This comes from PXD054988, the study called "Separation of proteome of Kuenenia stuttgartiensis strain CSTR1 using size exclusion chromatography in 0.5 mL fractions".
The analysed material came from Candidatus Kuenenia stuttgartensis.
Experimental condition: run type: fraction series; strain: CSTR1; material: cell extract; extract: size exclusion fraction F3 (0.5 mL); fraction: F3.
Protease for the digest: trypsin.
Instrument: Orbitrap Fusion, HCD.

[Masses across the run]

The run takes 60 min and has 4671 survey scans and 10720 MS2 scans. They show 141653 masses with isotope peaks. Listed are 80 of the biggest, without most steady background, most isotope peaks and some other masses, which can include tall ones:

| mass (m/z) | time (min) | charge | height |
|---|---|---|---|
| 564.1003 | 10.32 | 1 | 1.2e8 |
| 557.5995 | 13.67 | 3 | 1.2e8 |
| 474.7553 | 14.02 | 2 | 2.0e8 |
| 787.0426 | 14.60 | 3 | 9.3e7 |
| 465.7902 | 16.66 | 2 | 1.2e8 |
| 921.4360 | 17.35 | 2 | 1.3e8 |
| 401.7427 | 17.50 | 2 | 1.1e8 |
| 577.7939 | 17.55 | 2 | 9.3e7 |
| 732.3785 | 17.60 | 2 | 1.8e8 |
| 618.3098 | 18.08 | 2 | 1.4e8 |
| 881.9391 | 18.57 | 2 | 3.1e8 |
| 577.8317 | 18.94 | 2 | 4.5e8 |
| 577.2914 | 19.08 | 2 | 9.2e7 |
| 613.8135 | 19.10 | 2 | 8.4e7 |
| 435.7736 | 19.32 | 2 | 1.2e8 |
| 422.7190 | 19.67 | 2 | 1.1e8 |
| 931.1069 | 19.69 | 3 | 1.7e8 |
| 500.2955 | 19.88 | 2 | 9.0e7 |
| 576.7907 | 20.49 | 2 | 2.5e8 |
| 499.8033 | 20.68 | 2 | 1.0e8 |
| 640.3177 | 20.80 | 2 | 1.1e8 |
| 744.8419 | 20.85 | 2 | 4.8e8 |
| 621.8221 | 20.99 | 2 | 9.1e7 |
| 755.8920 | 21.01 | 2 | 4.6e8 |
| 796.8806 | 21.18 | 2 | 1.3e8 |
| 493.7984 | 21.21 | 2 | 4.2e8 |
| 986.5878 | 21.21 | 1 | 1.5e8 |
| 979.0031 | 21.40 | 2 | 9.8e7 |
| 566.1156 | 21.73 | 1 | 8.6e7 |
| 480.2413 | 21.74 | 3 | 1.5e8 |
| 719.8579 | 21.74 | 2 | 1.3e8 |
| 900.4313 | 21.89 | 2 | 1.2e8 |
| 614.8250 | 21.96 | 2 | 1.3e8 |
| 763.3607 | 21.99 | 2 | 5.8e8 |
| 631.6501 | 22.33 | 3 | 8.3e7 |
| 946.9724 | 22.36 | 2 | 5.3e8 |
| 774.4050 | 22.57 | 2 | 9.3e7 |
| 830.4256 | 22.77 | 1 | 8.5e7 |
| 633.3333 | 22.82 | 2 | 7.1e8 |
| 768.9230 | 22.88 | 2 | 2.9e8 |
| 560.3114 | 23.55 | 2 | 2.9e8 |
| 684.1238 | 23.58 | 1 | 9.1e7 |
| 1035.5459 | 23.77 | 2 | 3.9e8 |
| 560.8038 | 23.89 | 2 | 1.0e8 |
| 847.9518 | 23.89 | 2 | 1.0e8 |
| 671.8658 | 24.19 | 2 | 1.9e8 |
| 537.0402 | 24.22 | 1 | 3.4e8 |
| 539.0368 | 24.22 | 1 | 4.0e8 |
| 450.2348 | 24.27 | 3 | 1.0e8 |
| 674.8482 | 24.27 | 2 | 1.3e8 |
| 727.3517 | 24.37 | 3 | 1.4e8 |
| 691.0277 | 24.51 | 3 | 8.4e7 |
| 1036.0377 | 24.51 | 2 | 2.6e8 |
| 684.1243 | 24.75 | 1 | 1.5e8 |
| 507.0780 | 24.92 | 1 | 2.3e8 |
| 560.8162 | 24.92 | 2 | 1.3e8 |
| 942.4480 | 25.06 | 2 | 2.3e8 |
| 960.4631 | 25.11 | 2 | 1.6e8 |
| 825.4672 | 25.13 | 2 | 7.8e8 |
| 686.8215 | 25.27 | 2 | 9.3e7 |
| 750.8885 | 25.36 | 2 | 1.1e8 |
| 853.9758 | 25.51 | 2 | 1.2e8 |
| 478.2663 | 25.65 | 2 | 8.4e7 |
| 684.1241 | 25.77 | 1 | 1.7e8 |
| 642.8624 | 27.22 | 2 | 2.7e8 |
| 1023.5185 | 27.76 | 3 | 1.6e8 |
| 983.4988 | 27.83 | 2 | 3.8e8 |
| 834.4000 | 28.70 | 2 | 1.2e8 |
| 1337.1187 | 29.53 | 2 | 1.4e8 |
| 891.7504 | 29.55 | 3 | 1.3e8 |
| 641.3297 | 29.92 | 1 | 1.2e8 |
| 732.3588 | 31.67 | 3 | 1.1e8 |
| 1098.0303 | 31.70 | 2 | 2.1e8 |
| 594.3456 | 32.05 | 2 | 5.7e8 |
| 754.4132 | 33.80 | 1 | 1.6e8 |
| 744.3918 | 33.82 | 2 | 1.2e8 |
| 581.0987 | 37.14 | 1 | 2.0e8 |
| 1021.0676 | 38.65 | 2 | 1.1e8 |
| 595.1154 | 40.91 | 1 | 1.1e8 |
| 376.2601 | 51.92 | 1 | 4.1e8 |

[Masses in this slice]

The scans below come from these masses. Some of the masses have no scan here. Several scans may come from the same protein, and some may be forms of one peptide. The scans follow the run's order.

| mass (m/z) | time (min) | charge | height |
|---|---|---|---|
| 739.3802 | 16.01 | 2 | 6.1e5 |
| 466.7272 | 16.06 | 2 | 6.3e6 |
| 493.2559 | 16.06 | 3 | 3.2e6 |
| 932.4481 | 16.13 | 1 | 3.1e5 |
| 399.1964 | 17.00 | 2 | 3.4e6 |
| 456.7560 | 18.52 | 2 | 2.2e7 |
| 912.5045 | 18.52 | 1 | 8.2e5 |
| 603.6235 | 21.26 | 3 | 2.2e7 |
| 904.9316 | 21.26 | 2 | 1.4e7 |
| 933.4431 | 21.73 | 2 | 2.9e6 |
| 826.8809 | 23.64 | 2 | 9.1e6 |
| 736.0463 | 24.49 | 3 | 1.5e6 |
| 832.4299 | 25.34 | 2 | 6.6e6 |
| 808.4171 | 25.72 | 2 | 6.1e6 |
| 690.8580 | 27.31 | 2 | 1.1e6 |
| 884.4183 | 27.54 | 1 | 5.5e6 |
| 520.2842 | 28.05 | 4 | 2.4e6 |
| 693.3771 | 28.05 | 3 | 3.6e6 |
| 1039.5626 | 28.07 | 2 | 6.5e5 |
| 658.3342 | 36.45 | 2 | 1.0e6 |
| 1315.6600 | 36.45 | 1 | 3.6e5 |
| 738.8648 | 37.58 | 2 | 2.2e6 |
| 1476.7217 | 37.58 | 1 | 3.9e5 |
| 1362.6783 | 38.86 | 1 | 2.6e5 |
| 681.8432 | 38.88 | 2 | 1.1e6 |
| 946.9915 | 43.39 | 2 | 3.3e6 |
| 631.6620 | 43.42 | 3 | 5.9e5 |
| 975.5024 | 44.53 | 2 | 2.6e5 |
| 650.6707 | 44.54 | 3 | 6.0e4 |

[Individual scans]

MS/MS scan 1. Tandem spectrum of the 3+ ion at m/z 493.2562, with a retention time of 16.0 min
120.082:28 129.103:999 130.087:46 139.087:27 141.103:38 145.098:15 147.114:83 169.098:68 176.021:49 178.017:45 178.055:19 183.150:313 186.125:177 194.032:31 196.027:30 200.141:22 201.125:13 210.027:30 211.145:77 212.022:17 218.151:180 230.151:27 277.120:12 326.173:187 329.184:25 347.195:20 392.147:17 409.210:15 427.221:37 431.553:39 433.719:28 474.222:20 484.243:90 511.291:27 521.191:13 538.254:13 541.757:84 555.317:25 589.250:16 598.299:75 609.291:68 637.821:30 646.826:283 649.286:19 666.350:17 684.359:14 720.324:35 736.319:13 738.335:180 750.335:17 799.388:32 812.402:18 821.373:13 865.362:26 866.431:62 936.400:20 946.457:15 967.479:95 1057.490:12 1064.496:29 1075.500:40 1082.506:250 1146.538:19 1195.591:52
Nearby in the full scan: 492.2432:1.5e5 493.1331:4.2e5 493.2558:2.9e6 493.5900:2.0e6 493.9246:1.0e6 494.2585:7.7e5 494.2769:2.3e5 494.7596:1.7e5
Ranking: {"GKPIDTKEDFEAK": "high, 99%"}
Source protein: ATP synthase subunit beta (atpD, Q1Q3H0, Kuenenia stuttgartiensis)
Annotated peaks: 147.114 y1 | 218.151 y2 | 347.195 y3 | 609.291 y5 | 738.335 y6 | 866.431 y7 | 433.719 y7²⁺ | 967.479 y8 | 484.243 y8²⁺ | 1082.506 y9 | 541.757 y9²⁺ | 1195.591 y10 | 598.299 y10²⁺ | 646.826 y11²⁺ | 431.553 y11³⁺ | 186.125 b2 | 511.291 b5 | 129.103 y1-H2O | 130.087 y1-NH3 | 200.141 y2-H2O | 201.125 y2-NH3 | 329.184 y3-H2O | 720.324 y6-H2O | 1064.496 y9-H2O | 637.821 y11-H2O²⁺ | 169.098 b2-NH3 | 183.150 int(PI-CO) | 211.145 int(PI) | 230.151 int(TK) | 277.120 int(FE) | 326.173 int(PID) | 392.147 int(EDF) | 427.221 int(PIDT) | 474.222 int(DTKE) | 521.191 int(EDFE) | 555.317 int(PIDTK) | 684.359 int(PIDTKE) | 120.082 immonium F

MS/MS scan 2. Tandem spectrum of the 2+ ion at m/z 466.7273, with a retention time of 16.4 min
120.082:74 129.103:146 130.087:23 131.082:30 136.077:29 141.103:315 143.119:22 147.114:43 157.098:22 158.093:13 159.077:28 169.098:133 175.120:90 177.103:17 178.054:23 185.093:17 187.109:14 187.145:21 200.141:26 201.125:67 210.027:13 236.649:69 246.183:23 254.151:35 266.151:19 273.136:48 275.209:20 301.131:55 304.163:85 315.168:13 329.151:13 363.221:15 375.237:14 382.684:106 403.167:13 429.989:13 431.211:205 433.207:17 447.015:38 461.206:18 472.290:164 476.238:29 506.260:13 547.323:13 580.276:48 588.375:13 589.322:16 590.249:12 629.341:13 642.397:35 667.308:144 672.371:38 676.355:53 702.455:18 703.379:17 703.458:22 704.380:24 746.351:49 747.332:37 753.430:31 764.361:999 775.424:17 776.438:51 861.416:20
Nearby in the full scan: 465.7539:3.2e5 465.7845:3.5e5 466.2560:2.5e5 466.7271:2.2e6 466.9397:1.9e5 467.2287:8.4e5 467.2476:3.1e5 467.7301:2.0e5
Ranking: {"APPSFEER": "high, 99%"}
Source protein: ATP synthase subunit beta (atpD, Q1Q3H0, Kuenenia stuttgartiensis)
Annotated peaks: 175.120 y1 | 304.163 y2 | 433.207 y3 | 580.276 y4 | 667.308 y5 | 764.361 y6 | 382.684 y6²⁺ | 861.416 y7 | 431.211 y7²⁺ | 169.098 b2 | 266.151 b3 | 158.093 y1-NH3 | 746.351 y6-H2O | 747.332 y6-NH3 | 141.103 a2 | 157.098 int(PS-CO) | 185.093 int(PS) | 461.206 int(PSFE) | 590.249 int(PSFEE) | 120.082 immonium F

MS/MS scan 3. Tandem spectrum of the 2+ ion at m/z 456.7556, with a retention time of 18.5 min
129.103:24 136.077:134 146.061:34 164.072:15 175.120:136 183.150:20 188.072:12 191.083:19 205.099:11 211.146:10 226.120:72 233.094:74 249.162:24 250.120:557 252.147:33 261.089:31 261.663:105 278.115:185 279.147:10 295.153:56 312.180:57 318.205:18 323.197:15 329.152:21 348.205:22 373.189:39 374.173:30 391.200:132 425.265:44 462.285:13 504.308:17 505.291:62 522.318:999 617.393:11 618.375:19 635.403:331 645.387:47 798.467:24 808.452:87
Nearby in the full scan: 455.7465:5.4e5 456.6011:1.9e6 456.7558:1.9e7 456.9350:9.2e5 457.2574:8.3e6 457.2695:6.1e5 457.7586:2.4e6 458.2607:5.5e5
Ranking: {"NYLPIHR": "high, 99%"}
Source protein: ATP synthase subunit beta (atpD, Q1Q3H0, Kuenenia stuttgartiensis)
Annotated peaks: 175.120 y1 | 312.180 y2 | 425.265 y3 | 522.318 y4 | 261.663 y4²⁺ | 635.403 y5 | 318.205 y5²⁺ | 798.467 y6 | 278.115 b2 | 391.200 b3 | 295.153 y2-NH3 | 504.308 y4-H2O | 505.291 y4-NH3 | 618.375 y5-NH3 | 261.089 b2-NH3 | 373.189 b3-H2O | 374.173 b3-NH3 | 250.120 a2 | 183.150 int(LP-CO) | 211.146 int(LP) | 348.205 int(PIH) | 136.077 immonium Y

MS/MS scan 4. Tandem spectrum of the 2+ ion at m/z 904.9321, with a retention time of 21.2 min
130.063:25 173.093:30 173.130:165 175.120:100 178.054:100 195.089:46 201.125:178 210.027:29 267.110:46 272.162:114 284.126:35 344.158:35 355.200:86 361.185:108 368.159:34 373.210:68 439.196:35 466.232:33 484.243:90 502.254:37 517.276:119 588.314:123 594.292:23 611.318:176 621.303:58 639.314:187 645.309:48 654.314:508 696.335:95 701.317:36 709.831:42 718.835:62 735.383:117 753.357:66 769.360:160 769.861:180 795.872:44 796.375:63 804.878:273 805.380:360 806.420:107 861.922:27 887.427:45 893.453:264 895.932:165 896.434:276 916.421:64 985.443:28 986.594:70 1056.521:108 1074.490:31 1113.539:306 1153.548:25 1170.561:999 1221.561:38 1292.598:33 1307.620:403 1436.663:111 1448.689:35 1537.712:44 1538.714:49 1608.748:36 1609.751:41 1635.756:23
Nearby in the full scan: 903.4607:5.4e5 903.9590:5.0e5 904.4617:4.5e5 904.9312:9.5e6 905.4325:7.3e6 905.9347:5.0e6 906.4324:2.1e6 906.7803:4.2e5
Ranking: {"SIATEHGGYSAFAGVGER": "high, 99%"}
Source protein: ATP synthase subunit beta (atpD, Q1Q3H0, Kuenenia stuttgartiensis)
Annotated peaks: 175.120 y1 | 361.185 y3 | 517.276 y5 | 588.314 y6 | 735.383 y7 | 806.420 y8 | 893.453 y9 | 1056.521 y10 | 1113.539 y11 | 1170.561 y12 | 1307.620 y13 | 654.314 y13²⁺ | 1436.663 y14 | 718.835 y14²⁺ | 1537.712 y15 | 769.360 y15²⁺ | 1608.748 y16 | 804.878 y16²⁺ | 201.125 b2 | 272.162 b3 | 373.210 b4 | 502.254 b5 | 639.314 b6 | 696.335 b7 | 753.357 b8 | 916.421 b9 | 1074.490 b11 | 1221.561 b12 | 1292.598 b13 | 1448.689 b15 | 344.158 y3-NH3 | 645.309 y13-H2O²⁺ | 709.831 y14-H2O²⁺ | 795.872 y16-H2O²⁺ | 355.200 b4-H2O | 484.243 b5-H2O | 621.303 b6-H2O | 985.443 b10-H2O | 173.130 a2 | 611.318 a6 | 895.932 precursor-H2O²⁺ | 173.093 int(AT) | 195.089 int(HG) | 267.110 int(EH) | 368.159 int(TEH) | 439.196 int(ATEH) | 769.861 y15²⁺ iso1 | 796.375 y16-H2O²⁺ iso1 | 805.380 y16²⁺ iso1 | 896.434 precursor-H2O²⁺ iso1 | 1538.714 y15 iso1 | 1609.751 y16 iso1

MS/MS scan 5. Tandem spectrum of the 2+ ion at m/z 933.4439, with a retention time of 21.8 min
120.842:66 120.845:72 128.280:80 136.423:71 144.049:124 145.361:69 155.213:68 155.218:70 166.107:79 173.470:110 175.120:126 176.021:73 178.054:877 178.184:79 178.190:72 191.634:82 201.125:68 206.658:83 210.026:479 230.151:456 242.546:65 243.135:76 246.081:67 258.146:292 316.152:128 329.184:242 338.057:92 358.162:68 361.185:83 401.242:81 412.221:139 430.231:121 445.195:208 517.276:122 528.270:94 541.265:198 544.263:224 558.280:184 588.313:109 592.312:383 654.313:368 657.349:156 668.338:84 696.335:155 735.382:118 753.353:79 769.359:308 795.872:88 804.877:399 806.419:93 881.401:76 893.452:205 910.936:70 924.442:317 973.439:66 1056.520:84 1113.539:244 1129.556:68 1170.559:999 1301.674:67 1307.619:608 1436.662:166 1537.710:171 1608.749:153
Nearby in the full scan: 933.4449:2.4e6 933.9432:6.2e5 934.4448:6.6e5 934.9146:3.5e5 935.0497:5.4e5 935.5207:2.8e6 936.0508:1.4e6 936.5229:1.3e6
Against scan 4, the neutral mass is about 57.02 Da heavier. Shared peaks include scan 4's y12, y13, y13²⁺, y14, y15, y15²⁺, y16 and y16²⁺. Shifted by that mass: scan 4's b2 to 258.146, b3 to 329.184, b4 to 430.231, b6 to 696.335, b7 to 753.353.
Ranking: {"(+57.02)-SIATEHGGYSAFAGVGER": "medium, 65%", "none of these": "very low, 35%"}
Source protein: ATP synthase subunit beta (atpD, Q1Q3H0, Kuenenia stuttgartiensis), if the peptide is right
Annotated peaks: 175.120 y1 | 361.185 y3 | 517.276 y5 | 588.313 y6 | 735.382 y7 | 806.419 y8 | 893.452 y9 | 1056.520 y10 | 1113.539 y11 | 1170.559 y12 | 1307.619 y13 | 654.313 y13²⁺ | 1436.662 y14 | 1537.710 y15 | 769.359 y15²⁺ | 1608.749 y16 | 804.877 y16²⁺ | 258.146 b2 | 329.184 b3 | 430.231 b4 | 696.335 b6 | 753.353 b7 | 973.439 b9 | 795.872 y16-H2O²⁺ | 412.221 b4-H2O | 541.265 b5-H2O | 230.151 a2 | 668.338 a6 | 924.442 precursor-H2O²⁺

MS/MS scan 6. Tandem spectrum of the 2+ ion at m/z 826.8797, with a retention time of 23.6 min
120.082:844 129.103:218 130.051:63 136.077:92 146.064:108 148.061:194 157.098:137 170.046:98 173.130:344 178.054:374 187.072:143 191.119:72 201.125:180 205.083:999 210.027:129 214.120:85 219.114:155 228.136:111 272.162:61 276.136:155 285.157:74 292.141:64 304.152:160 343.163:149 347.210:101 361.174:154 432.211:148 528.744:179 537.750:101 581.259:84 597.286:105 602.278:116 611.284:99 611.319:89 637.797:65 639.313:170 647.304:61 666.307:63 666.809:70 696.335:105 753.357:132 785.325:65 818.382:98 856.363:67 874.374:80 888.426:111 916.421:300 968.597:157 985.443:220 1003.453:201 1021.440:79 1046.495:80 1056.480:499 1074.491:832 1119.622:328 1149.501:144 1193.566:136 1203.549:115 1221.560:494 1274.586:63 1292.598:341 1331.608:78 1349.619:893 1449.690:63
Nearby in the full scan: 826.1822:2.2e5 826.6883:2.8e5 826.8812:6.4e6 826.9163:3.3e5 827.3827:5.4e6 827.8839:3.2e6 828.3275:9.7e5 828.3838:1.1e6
Compared with scan 4, this peptide measures about 156.10 Da lighter. Recurring here: scan 4's b3, b6, b7, b8, b9, b11, b12 and b13. Moved by the same mass: that scan's y3 to 205.083 (y2 here), y5 to 361.174 (y4 here), y6 to 432.211 (y5 here).
Ranking: {"SIATEHGGYSAFAGVGE": "high, 99%"}
Source protein: ATP synthase subunit beta (atpD, Q1Q3H0, Kuenenia stuttgartiensis)
Annotated peaks: 148.061 y1 | 205.083 y2 | 304.152 y3 | 361.174 y4 | 432.211 y5 | 201.125 b2 | 272.162 b3 | 639.313 b6 | 696.335 b7 | 753.357 b8 | 916.421 b9 | 1003.453 b10 | 1074.491 b11 | 537.750 b11²⁺ | 1221.560 b12 | 611.284 b12²⁺ | 1292.598 b13 | 1349.619 b14 | 130.051 y1-H2O | 187.072 y2-H2O | 343.163 y4-H2O | 985.443 b10-H2O | 1056.480 b11-H2O | 528.744 b11-H2O²⁺ | 1203.549 b12-H2O | 602.278 b12-H2O²⁺ | 1274.586 b13-H2O | 637.797 b13-H2O²⁺ | 1331.608 b14-H2O | 666.307 b14-H2O²⁺ | 173.130 a2 | 611.319 a6 | 888.426 a9 | 1046.495 a11 | 1193.566 a12 | 129.103 int(GV-CO) | 157.098 int(GV) | 191.119 int(AF-CO) | 214.120 int(GVG) | 219.114 int(AF) | 228.136 int(AGV) | 276.136 int(FAG) | 285.157 int(AGVG) | 120.082 immonium F | 136.077 immonium Y | 666.809 b14-H2O²⁺ iso1

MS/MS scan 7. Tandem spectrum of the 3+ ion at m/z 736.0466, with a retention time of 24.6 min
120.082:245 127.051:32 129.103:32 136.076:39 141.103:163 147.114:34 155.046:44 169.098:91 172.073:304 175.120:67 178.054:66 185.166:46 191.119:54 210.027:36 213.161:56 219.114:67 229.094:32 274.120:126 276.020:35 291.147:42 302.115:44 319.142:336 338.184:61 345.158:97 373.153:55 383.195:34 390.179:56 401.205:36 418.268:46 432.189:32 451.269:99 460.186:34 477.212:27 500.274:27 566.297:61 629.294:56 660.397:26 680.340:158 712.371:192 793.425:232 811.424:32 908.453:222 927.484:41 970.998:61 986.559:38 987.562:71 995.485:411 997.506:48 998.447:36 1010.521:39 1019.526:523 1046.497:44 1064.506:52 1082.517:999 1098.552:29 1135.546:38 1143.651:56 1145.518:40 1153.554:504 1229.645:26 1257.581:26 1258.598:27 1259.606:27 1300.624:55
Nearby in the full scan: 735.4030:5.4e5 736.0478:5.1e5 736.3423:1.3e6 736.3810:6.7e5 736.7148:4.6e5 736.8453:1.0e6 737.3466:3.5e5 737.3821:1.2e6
Ranking: {"APPSFEERETTTTVLETGLK": "fairly high, 90%"}
Source protein: ATP synthase subunit beta (atpD, Q1Q3H0, Kuenenia stuttgartiensis)
Annotated peaks: 147.114 y1 | 418.268 y4 | 660.397 y6 | 927.484 y16²⁺ | 970.998 y17²⁺ | 1019.526 y18²⁺ | 712.371 y19³⁺ | 169.098 b2 | 629.294 b6 | 129.103 y1-H2O | 1010.521 y18-H2O²⁺ | 141.103 a2 | 120.082 immonium F

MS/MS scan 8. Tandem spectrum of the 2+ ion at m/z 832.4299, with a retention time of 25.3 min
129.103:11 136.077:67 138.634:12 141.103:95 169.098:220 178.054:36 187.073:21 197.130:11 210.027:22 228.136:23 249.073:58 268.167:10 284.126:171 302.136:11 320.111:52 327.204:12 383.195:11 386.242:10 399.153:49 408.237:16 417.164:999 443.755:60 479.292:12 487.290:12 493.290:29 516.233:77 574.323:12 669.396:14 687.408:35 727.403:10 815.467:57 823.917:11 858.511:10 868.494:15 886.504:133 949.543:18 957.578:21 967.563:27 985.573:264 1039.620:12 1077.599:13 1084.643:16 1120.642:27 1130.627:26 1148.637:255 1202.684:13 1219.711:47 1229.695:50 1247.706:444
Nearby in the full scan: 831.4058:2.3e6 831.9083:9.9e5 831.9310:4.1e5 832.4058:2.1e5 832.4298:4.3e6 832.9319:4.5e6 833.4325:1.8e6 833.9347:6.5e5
Ranking: {"KGSITSLQAVYVPADD": "high, 99%"}
Source protein: ATP synthase subunit beta (atpD, Q1Q3H0, Kuenenia stuttgartiensis)
Annotated peaks: 249.073 y2 | 320.111 y3 | 417.164 y4 | 516.233 y5 | 386.242 b4 | 487.290 b5 | 574.323 b6 | 687.408 b7 | 815.467 b8 | 408.237 b8²⁺ | 886.504 b9 | 443.755 b9²⁺ | 985.573 b10 | 493.290 b10²⁺ | 1148.637 b11 | 1247.706 b12 | 399.153 y4-H2O | 169.098 b2-NH3 | 669.396 b7-H2O | 868.494 b9-H2O | 967.563 b10-H2O | 1130.627 b11-H2O | 1229.695 b12-H2O | 858.511 a9 | 957.578 a10 | 1120.642 a11 | 1219.711 a12 | 823.917 precursor-NH3²⁺ | 187.073 int(AD) | 197.130 int(VP) | 268.167 int(VPA) | 284.126 int(PAD) | 383.195 int(VPAD) | 136.077 immonium Y

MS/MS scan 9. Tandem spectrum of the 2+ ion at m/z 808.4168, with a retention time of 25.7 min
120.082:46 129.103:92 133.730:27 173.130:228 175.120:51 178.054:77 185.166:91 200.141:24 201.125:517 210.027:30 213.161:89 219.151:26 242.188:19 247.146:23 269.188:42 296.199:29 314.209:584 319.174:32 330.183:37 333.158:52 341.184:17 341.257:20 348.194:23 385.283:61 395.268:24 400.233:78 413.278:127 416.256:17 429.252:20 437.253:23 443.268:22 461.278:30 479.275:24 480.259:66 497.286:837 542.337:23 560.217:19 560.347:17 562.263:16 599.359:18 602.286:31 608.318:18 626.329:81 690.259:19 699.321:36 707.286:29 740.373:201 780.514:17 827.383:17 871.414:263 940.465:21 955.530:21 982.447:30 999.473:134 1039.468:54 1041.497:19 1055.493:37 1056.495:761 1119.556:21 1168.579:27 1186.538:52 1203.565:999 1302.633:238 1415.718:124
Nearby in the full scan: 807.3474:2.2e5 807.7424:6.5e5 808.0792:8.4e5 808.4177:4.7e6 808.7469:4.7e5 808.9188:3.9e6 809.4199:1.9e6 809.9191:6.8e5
Ranking: {"TVLVFGQMNEPPGAR": "high, 99%"}
Source protein: ATP synthase subunit beta (atpD, Q1Q3H0, Kuenenia stuttgartiensis)
Annotated peaks: 175.120 y1 | 400.233 y4 | 497.286 y5 | 626.329 y6 | 740.373 y7 | 871.414 y8 | 999.473 y9 | 1056.495 y10 | 1203.565 y11 | 602.286 y11²⁺ | 1302.633 y12 | 1415.718 y13 | 201.125 b2 | 314.209 b3 | 413.278 b4 | 560.347 b5 | 1119.556 b10 | 480.259 y5-NH3 | 608.318 y6-H2O | 982.447 y9-NH3 | 1039.468 y10-NH3 | 1186.538 y11-NH3 | 296.199 b3-H2O | 395.268 b4-H2O | 542.337 b5-H2O | 599.359 b6-H2O | 173.130 a2 | 385.283 a4 | 185.166 int(VL-CO) | 213.161 int(VL) | 219.151 int(VF-CO) | 247.146 int(VF) | 333.158 int(FGQ) | 120.082 immonium F

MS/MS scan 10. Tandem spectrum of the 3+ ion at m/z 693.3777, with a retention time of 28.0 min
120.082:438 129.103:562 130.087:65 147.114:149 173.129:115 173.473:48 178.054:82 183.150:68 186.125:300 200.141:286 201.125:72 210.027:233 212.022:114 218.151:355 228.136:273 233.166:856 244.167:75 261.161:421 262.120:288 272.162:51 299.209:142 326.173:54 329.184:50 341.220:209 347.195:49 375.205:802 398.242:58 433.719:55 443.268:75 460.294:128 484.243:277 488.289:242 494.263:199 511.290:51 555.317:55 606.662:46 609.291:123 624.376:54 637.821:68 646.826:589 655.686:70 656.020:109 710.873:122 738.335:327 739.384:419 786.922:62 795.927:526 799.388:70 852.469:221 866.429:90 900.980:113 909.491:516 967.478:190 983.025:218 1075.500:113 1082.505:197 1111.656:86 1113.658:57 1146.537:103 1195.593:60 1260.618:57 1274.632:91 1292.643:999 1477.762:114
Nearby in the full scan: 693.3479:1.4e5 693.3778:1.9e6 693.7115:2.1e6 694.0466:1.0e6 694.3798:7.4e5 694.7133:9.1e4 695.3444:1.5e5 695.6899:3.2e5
Relative to scan 1, this peptide measures about 600.36 Da heavier. Recurring here: that scan's y6, y7, y7²⁺, y8, y8²⁺, y9, y10 and y11²⁺. Shifted by that mass: scan 1's b5 to 1111.656 (b10 here).
Ranking: {"IFNLLGKPIDTKEDFEAK": "high, 99%"}
Source protein: ATP synthase subunit beta (atpD, Q1Q3H0, Kuenenia stuttgartiensis)
Annotated peaks: 147.114 y1 | 218.151 y2 | 347.195 y3 | 494.263 y4 | 609.291 y5 | 738.335 y6 | 866.429 y7 | 433.719 y7²⁺ | 967.478 y8 | 484.243 y8²⁺ | 1082.505 y9 | 1195.593 y10 | 1292.643 y11 | 646.826 y11²⁺ | 710.873 y12²⁺ | 1477.762 y13 | 739.384 y13²⁺ | 795.927 y14²⁺ | 852.469 y15²⁺ | 909.491 y16²⁺ | 606.662 y16³⁺ | 983.025 y17²⁺ | 655.686 y17³⁺ | 261.161 b2 | 375.205 b3 | 488.289 b4 | 1111.656 b10 | 129.103 y1-H2O | 130.087 y1-NH3 | 200.141 y2-H2O | 201.125 y2-NH3 | 329.184 y3-H2O | 1274.632 y11-H2O | 637.821 y11-H2O²⁺ | 786.922 y14-H2O²⁺ | 900.980 y16-NH3²⁺ | 233.166 a2 | 460.294 a4 | 186.125 int(GK) | 228.136 int(NL) | 262.120 int(FN) | 299.209 int(LGK) | 326.173 int(PID) | 341.220 int(NLL) | 398.242 int(NLLG) | 555.317 int(PIDTK) | 120.082 immonium F | 656.020 y17³⁺ iso1

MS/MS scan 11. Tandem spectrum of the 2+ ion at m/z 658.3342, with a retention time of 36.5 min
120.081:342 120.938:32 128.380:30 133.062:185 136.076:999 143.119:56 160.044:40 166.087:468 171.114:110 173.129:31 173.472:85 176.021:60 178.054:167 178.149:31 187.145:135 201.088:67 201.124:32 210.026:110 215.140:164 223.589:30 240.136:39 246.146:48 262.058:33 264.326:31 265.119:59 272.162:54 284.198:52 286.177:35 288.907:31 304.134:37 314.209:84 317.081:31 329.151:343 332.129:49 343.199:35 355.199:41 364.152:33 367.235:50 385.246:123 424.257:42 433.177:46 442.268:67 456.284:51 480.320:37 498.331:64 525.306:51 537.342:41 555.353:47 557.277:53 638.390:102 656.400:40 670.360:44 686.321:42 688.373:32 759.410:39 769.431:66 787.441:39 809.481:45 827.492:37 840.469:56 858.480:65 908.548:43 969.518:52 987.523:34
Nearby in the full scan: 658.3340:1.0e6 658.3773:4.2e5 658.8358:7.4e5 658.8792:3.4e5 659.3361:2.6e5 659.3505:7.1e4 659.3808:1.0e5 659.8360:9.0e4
Ranking: {"VALTGLTMAEYF": "high, 99%"}
Source protein: ATP synthase subunit beta (atpD, Q1Q3H0, Kuenenia stuttgartiensis)
Annotated peaks: 166.087 y1 | 329.151 y2 | 171.114 b2 | 284.198 b3 | 385.246 b4 | 442.268 b5 | 555.353 b6 | 656.400 b7 | 787.441 b8 | 858.480 b9 | 987.523 b10 | 367.235 b4-H2O | 424.257 b5-H2O | 537.342 b6-H2O | 638.390 b7-H2O | 769.431 b8-H2O | 840.469 b9-H2O | 969.518 b10-H2O | 143.119 a2 | 187.145 int(LT-CO) | 201.088 int(AE) | 215.140 int(LT) | 272.162 int(LTG) | 286.177 int(ALT) | 304.134 int(TMA) | 332.129 int(MAE) | 343.199 int(ALTG) | 364.152 int(AEY) | 433.177 int(TMAE) | 120.081 immonium F | 136.076 immonium Y

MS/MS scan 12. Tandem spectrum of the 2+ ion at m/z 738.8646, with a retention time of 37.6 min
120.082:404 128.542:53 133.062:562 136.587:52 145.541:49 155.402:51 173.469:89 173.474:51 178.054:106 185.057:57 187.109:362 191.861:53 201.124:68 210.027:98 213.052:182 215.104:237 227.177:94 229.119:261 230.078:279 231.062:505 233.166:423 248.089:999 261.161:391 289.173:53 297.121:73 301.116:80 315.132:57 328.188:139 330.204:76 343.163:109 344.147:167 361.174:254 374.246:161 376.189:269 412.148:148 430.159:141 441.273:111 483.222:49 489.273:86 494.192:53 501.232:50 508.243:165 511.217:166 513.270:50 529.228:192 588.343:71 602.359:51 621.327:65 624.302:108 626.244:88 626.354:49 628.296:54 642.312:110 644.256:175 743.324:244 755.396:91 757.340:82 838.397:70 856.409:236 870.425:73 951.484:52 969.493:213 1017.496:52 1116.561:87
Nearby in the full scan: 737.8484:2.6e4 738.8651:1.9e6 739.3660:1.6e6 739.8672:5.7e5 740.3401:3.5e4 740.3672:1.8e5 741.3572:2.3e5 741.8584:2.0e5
Ranking: {"DVEGQDVLLFIDN": "high, 99%"}
Source protein: ATP synthase subunit beta (atpD, Q1Q3H0, Kuenenia stuttgartiensis)
Annotated peaks: 133.062 y1 | 248.089 y2 | 361.174 y3 | 508.243 y4 | 621.327 y5 | 215.104 b2 | 344.147 b3 | 529.228 b5 | 644.256 b6 | 743.324 b7 | 856.409 b8 | 969.493 b9 | 1116.561 b10 | 230.078 y2-H2O | 231.062 y2-NH3 | 343.163 y3-H2O | 511.217 b5-H2O | 626.244 b6-H2O | 838.397 b8-H2O | 951.484 b9-H2O | 187.109 a2 | 501.232 a5 | 201.124 int(VE-CO) | 227.177 int(LL) | 229.119 int(VE) | 233.166 int(LF-CO) | 261.161 int(LF) | 297.121 int(EGQ-H2O) | 301.116 int(GQD) | 315.132 int(EGQ) | 328.188 int(DVL) | 374.246 int(LLF) | 376.189 int(FID) | 430.159 int(EGQD) | 441.273 int(DVLL) | 489.273 int(LFID) | 120.082 immonium F

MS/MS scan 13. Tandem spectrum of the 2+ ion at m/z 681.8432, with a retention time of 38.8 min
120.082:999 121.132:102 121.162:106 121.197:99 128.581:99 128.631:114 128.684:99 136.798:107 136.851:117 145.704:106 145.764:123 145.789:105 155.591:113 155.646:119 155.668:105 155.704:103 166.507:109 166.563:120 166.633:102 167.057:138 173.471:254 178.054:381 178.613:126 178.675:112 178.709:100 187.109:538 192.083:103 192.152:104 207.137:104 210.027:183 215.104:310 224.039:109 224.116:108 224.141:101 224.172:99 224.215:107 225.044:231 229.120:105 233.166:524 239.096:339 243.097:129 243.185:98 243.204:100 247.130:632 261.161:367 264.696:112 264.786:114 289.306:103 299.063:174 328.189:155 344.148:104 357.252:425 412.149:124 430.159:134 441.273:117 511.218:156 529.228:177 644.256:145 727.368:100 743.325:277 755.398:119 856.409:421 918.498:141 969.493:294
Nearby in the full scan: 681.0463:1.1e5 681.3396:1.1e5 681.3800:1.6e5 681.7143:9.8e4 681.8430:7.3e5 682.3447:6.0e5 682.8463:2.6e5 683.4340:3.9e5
Against scan 12, this peptide measures about 114.04 Da lighter. The peaks in common include scan 12's b2, b3, b5, b6, b7, b8 and b9. Shifted by that mass: that scan's y3 to 247.130 (y2 here).
Ranking: {"DVEGQDVLLFID": "high, 99%"}
Source protein: ATP synthase subunit beta (atpD, Q1Q3H0, Kuenenia stuttgartiensis)
Annotated peaks: 247.130 y2 | 215.104 b2 | 344.148 b3 | 529.228 b5 | 644.256 b6 | 743.325 b7 | 856.409 b8 | 969.493 b9 | 229.120 y2-H2O | 511.218 b5-H2O | 187.109 a2 | 328.189 int(DVL) | 430.159 int(EGQD) | 441.273 int(DVLL) | 120.082 immonium F

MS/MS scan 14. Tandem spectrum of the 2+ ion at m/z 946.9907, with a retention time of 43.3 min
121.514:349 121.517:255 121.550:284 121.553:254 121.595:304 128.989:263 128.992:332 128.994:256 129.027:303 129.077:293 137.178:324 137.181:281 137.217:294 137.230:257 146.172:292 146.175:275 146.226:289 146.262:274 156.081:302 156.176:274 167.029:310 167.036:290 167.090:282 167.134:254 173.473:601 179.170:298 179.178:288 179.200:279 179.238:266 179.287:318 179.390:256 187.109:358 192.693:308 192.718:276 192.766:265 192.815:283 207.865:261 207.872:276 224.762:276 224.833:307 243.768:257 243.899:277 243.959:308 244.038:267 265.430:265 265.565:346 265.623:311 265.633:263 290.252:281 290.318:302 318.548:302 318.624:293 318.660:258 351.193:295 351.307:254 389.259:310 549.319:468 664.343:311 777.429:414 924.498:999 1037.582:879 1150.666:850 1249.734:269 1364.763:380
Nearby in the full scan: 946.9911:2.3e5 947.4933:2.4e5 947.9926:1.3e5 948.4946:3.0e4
Against scan 12, the neutral mass is about 416.25 Da heavier. Shifted by that mass: that scan's y1 to 549.319 (y4 here), y2 to 664.343 (y5 here), y3 to 777.429 (y6 here), y4 to 924.498 (y7 here), y5 to 1037.582 (y8 here).
Ranking: {"DVEGQDVLLFIDNIFR": "high, 99%"}
Source protein: ATP synthase subunit beta (atpD, Q1Q3H0, Kuenenia stuttgartiensis)
Annotated peaks: 549.319 y4 | 664.343 y5 | 777.429 y6 | 924.498 y7 | 1037.582 y8 | 1150.666 y9 | 1249.734 y10 | 1364.763 y11 | 187.109 a2

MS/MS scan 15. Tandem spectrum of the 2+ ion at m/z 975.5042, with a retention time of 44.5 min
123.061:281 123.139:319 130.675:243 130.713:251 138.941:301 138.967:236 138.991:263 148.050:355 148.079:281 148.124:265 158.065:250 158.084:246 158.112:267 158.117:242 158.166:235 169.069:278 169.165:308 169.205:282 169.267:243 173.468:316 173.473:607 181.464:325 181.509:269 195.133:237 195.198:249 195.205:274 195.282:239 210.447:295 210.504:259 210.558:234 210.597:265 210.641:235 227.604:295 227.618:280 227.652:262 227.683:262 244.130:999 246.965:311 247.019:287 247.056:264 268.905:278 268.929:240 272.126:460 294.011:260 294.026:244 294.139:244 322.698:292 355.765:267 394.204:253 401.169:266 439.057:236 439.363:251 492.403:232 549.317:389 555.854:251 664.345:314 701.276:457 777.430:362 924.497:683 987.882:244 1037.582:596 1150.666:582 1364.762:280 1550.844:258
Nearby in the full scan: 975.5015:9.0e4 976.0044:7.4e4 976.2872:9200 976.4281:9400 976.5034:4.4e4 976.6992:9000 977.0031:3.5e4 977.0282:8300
Compared with scan 14, this peptide measures about 57.03 Da heavier. Recurring here: that scan's y4, y5, y6, y7, y8, y9 and y11.
Ranking: {"(+57.02)-DVEGQDVLLFIDNIFR": "medium, 70%", "none of these": "very low, 30%"}
Source protein: ATP synthase subunit beta (atpD, Q1Q3H0, Kuenenia stuttgartiensis), if the peptide is right
Annotated peaks: 549.317 y4 | 664.345 y5 | 777.430 y6 | 924.497 y7 | 1037.582 y8 | 1150.666 y9 | 1364.762 y11 | 272.126 b2 | 401.169 b3 | 701.276 b6 | 244.130 a2

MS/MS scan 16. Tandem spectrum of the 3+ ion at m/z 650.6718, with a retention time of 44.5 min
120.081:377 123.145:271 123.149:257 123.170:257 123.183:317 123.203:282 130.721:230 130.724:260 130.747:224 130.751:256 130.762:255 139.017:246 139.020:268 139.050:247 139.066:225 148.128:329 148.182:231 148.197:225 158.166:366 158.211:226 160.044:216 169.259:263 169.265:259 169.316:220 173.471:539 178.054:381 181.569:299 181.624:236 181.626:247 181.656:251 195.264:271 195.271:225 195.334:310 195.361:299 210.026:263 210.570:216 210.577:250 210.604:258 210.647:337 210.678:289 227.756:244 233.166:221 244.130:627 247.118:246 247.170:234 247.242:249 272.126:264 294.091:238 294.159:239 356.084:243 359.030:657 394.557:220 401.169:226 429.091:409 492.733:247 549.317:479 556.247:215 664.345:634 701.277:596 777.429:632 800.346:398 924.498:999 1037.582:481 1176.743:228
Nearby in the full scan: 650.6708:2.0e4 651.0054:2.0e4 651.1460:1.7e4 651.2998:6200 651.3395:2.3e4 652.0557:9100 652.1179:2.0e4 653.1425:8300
Relative to scan 14, the neutral mass is about 57.03 Da heavier. Recurring here: that scan's y4, y5, y6, y7 and y8.
Ranking: {"(+57.02)-DVEGQDVLLFIDNIFR": "medium, 65%", "D(+57.02)VEGQDVLLFIDNIFR": "very low, 5%", "none of these": "very low, 30%"}
Source protein: ATP synthase subunit beta (atpD, Q1Q3H0, Kuenenia stuttgartiensis), if the peptide is right
Annotated peaks, taking the likeliest candidate: 549.317 y4 | 664.345 y5 | 777.429 y6 | 924.498 y7 | 1037.582 y8 | 272.126 b2 | 401.169 b3 | 701.277 b6 | 800.346 b7 | 244.130 a2 | 120.081 immonium F

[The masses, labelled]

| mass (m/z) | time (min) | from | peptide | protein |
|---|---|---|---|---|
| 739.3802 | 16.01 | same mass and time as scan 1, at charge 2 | GKPIDTKEDFEAK | atpD |
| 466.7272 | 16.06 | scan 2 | APPSFEER | atpD |
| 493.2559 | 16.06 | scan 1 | GKPIDTKEDFEAK | atpD |
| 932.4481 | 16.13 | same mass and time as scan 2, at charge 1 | APPSFEER | atpD |
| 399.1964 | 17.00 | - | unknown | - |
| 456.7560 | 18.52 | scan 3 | NYLPIHR | atpD |
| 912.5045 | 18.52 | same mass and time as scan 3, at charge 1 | NYLPIHR | atpD |
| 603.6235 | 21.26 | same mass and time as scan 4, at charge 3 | SIATEHGGYSAFAGVGER | atpD |
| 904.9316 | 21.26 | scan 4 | SIATEHGGYSAFAGVGER | atpD |
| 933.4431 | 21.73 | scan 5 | (+57.02)-SIATEHGGYSAFAGVGER (uncertain) | atpD, if the peptide is right |
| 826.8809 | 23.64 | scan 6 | SIATEHGGYSAFAGVGE | atpD |
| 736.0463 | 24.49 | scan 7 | APPSFEERETTTTVLETGLK | atpD |
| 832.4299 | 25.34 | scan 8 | KGSITSLQAVYVPADD | atpD |
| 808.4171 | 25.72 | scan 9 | TVLVFGQMNEPPGAR | atpD |
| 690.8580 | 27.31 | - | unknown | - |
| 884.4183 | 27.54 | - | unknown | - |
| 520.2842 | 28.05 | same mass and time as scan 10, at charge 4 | IFNLLGKPIDTKEDFEAK | atpD |
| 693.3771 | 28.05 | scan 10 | IFNLLGKPIDTKEDFEAK | atpD |
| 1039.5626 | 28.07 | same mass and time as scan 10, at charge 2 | IFNLLGKPIDTKEDFEAK | atpD |
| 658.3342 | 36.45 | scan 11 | VALTGLTMAEYF | atpD |
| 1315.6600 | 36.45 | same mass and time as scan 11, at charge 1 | VALTGLTMAEYF | atpD |
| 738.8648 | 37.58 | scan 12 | DVEGQDVLLFIDN | atpD |
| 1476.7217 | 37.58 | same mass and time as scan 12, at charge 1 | DVEGQDVLLFIDN | atpD |
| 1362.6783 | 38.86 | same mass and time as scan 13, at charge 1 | DVEGQDVLLFID | atpD |
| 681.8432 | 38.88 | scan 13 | DVEGQDVLLFID | atpD |
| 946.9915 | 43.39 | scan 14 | DVEGQDVLLFIDNIFR | atpD |
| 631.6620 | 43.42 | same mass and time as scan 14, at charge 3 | DVEGQDVLLFIDNIFR | atpD |
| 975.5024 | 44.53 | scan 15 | (+57.02)-DVEGQDVLLFIDNIFR (uncertain) | atpD, if the peptide is right |
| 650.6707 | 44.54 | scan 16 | (+57.02)-DVEGQDVLLFIDNIFR (uncertain) | atpD, if the peptide is right |

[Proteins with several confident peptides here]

- Scans 1, 2, 3, 4, 6, 7, 8, 9, 10, 11, 12, 13 and 14: 13 peptides of ATP synthase subunit beta (atpD, Q1Q3H0, Kuenenia stuttgartiensis). These scans cover residues 96-140, 174-191, 211-225, 228-239, 241-256 and 297-312 of its 471 residues. Scans 5, 15 and 16 may belong here too.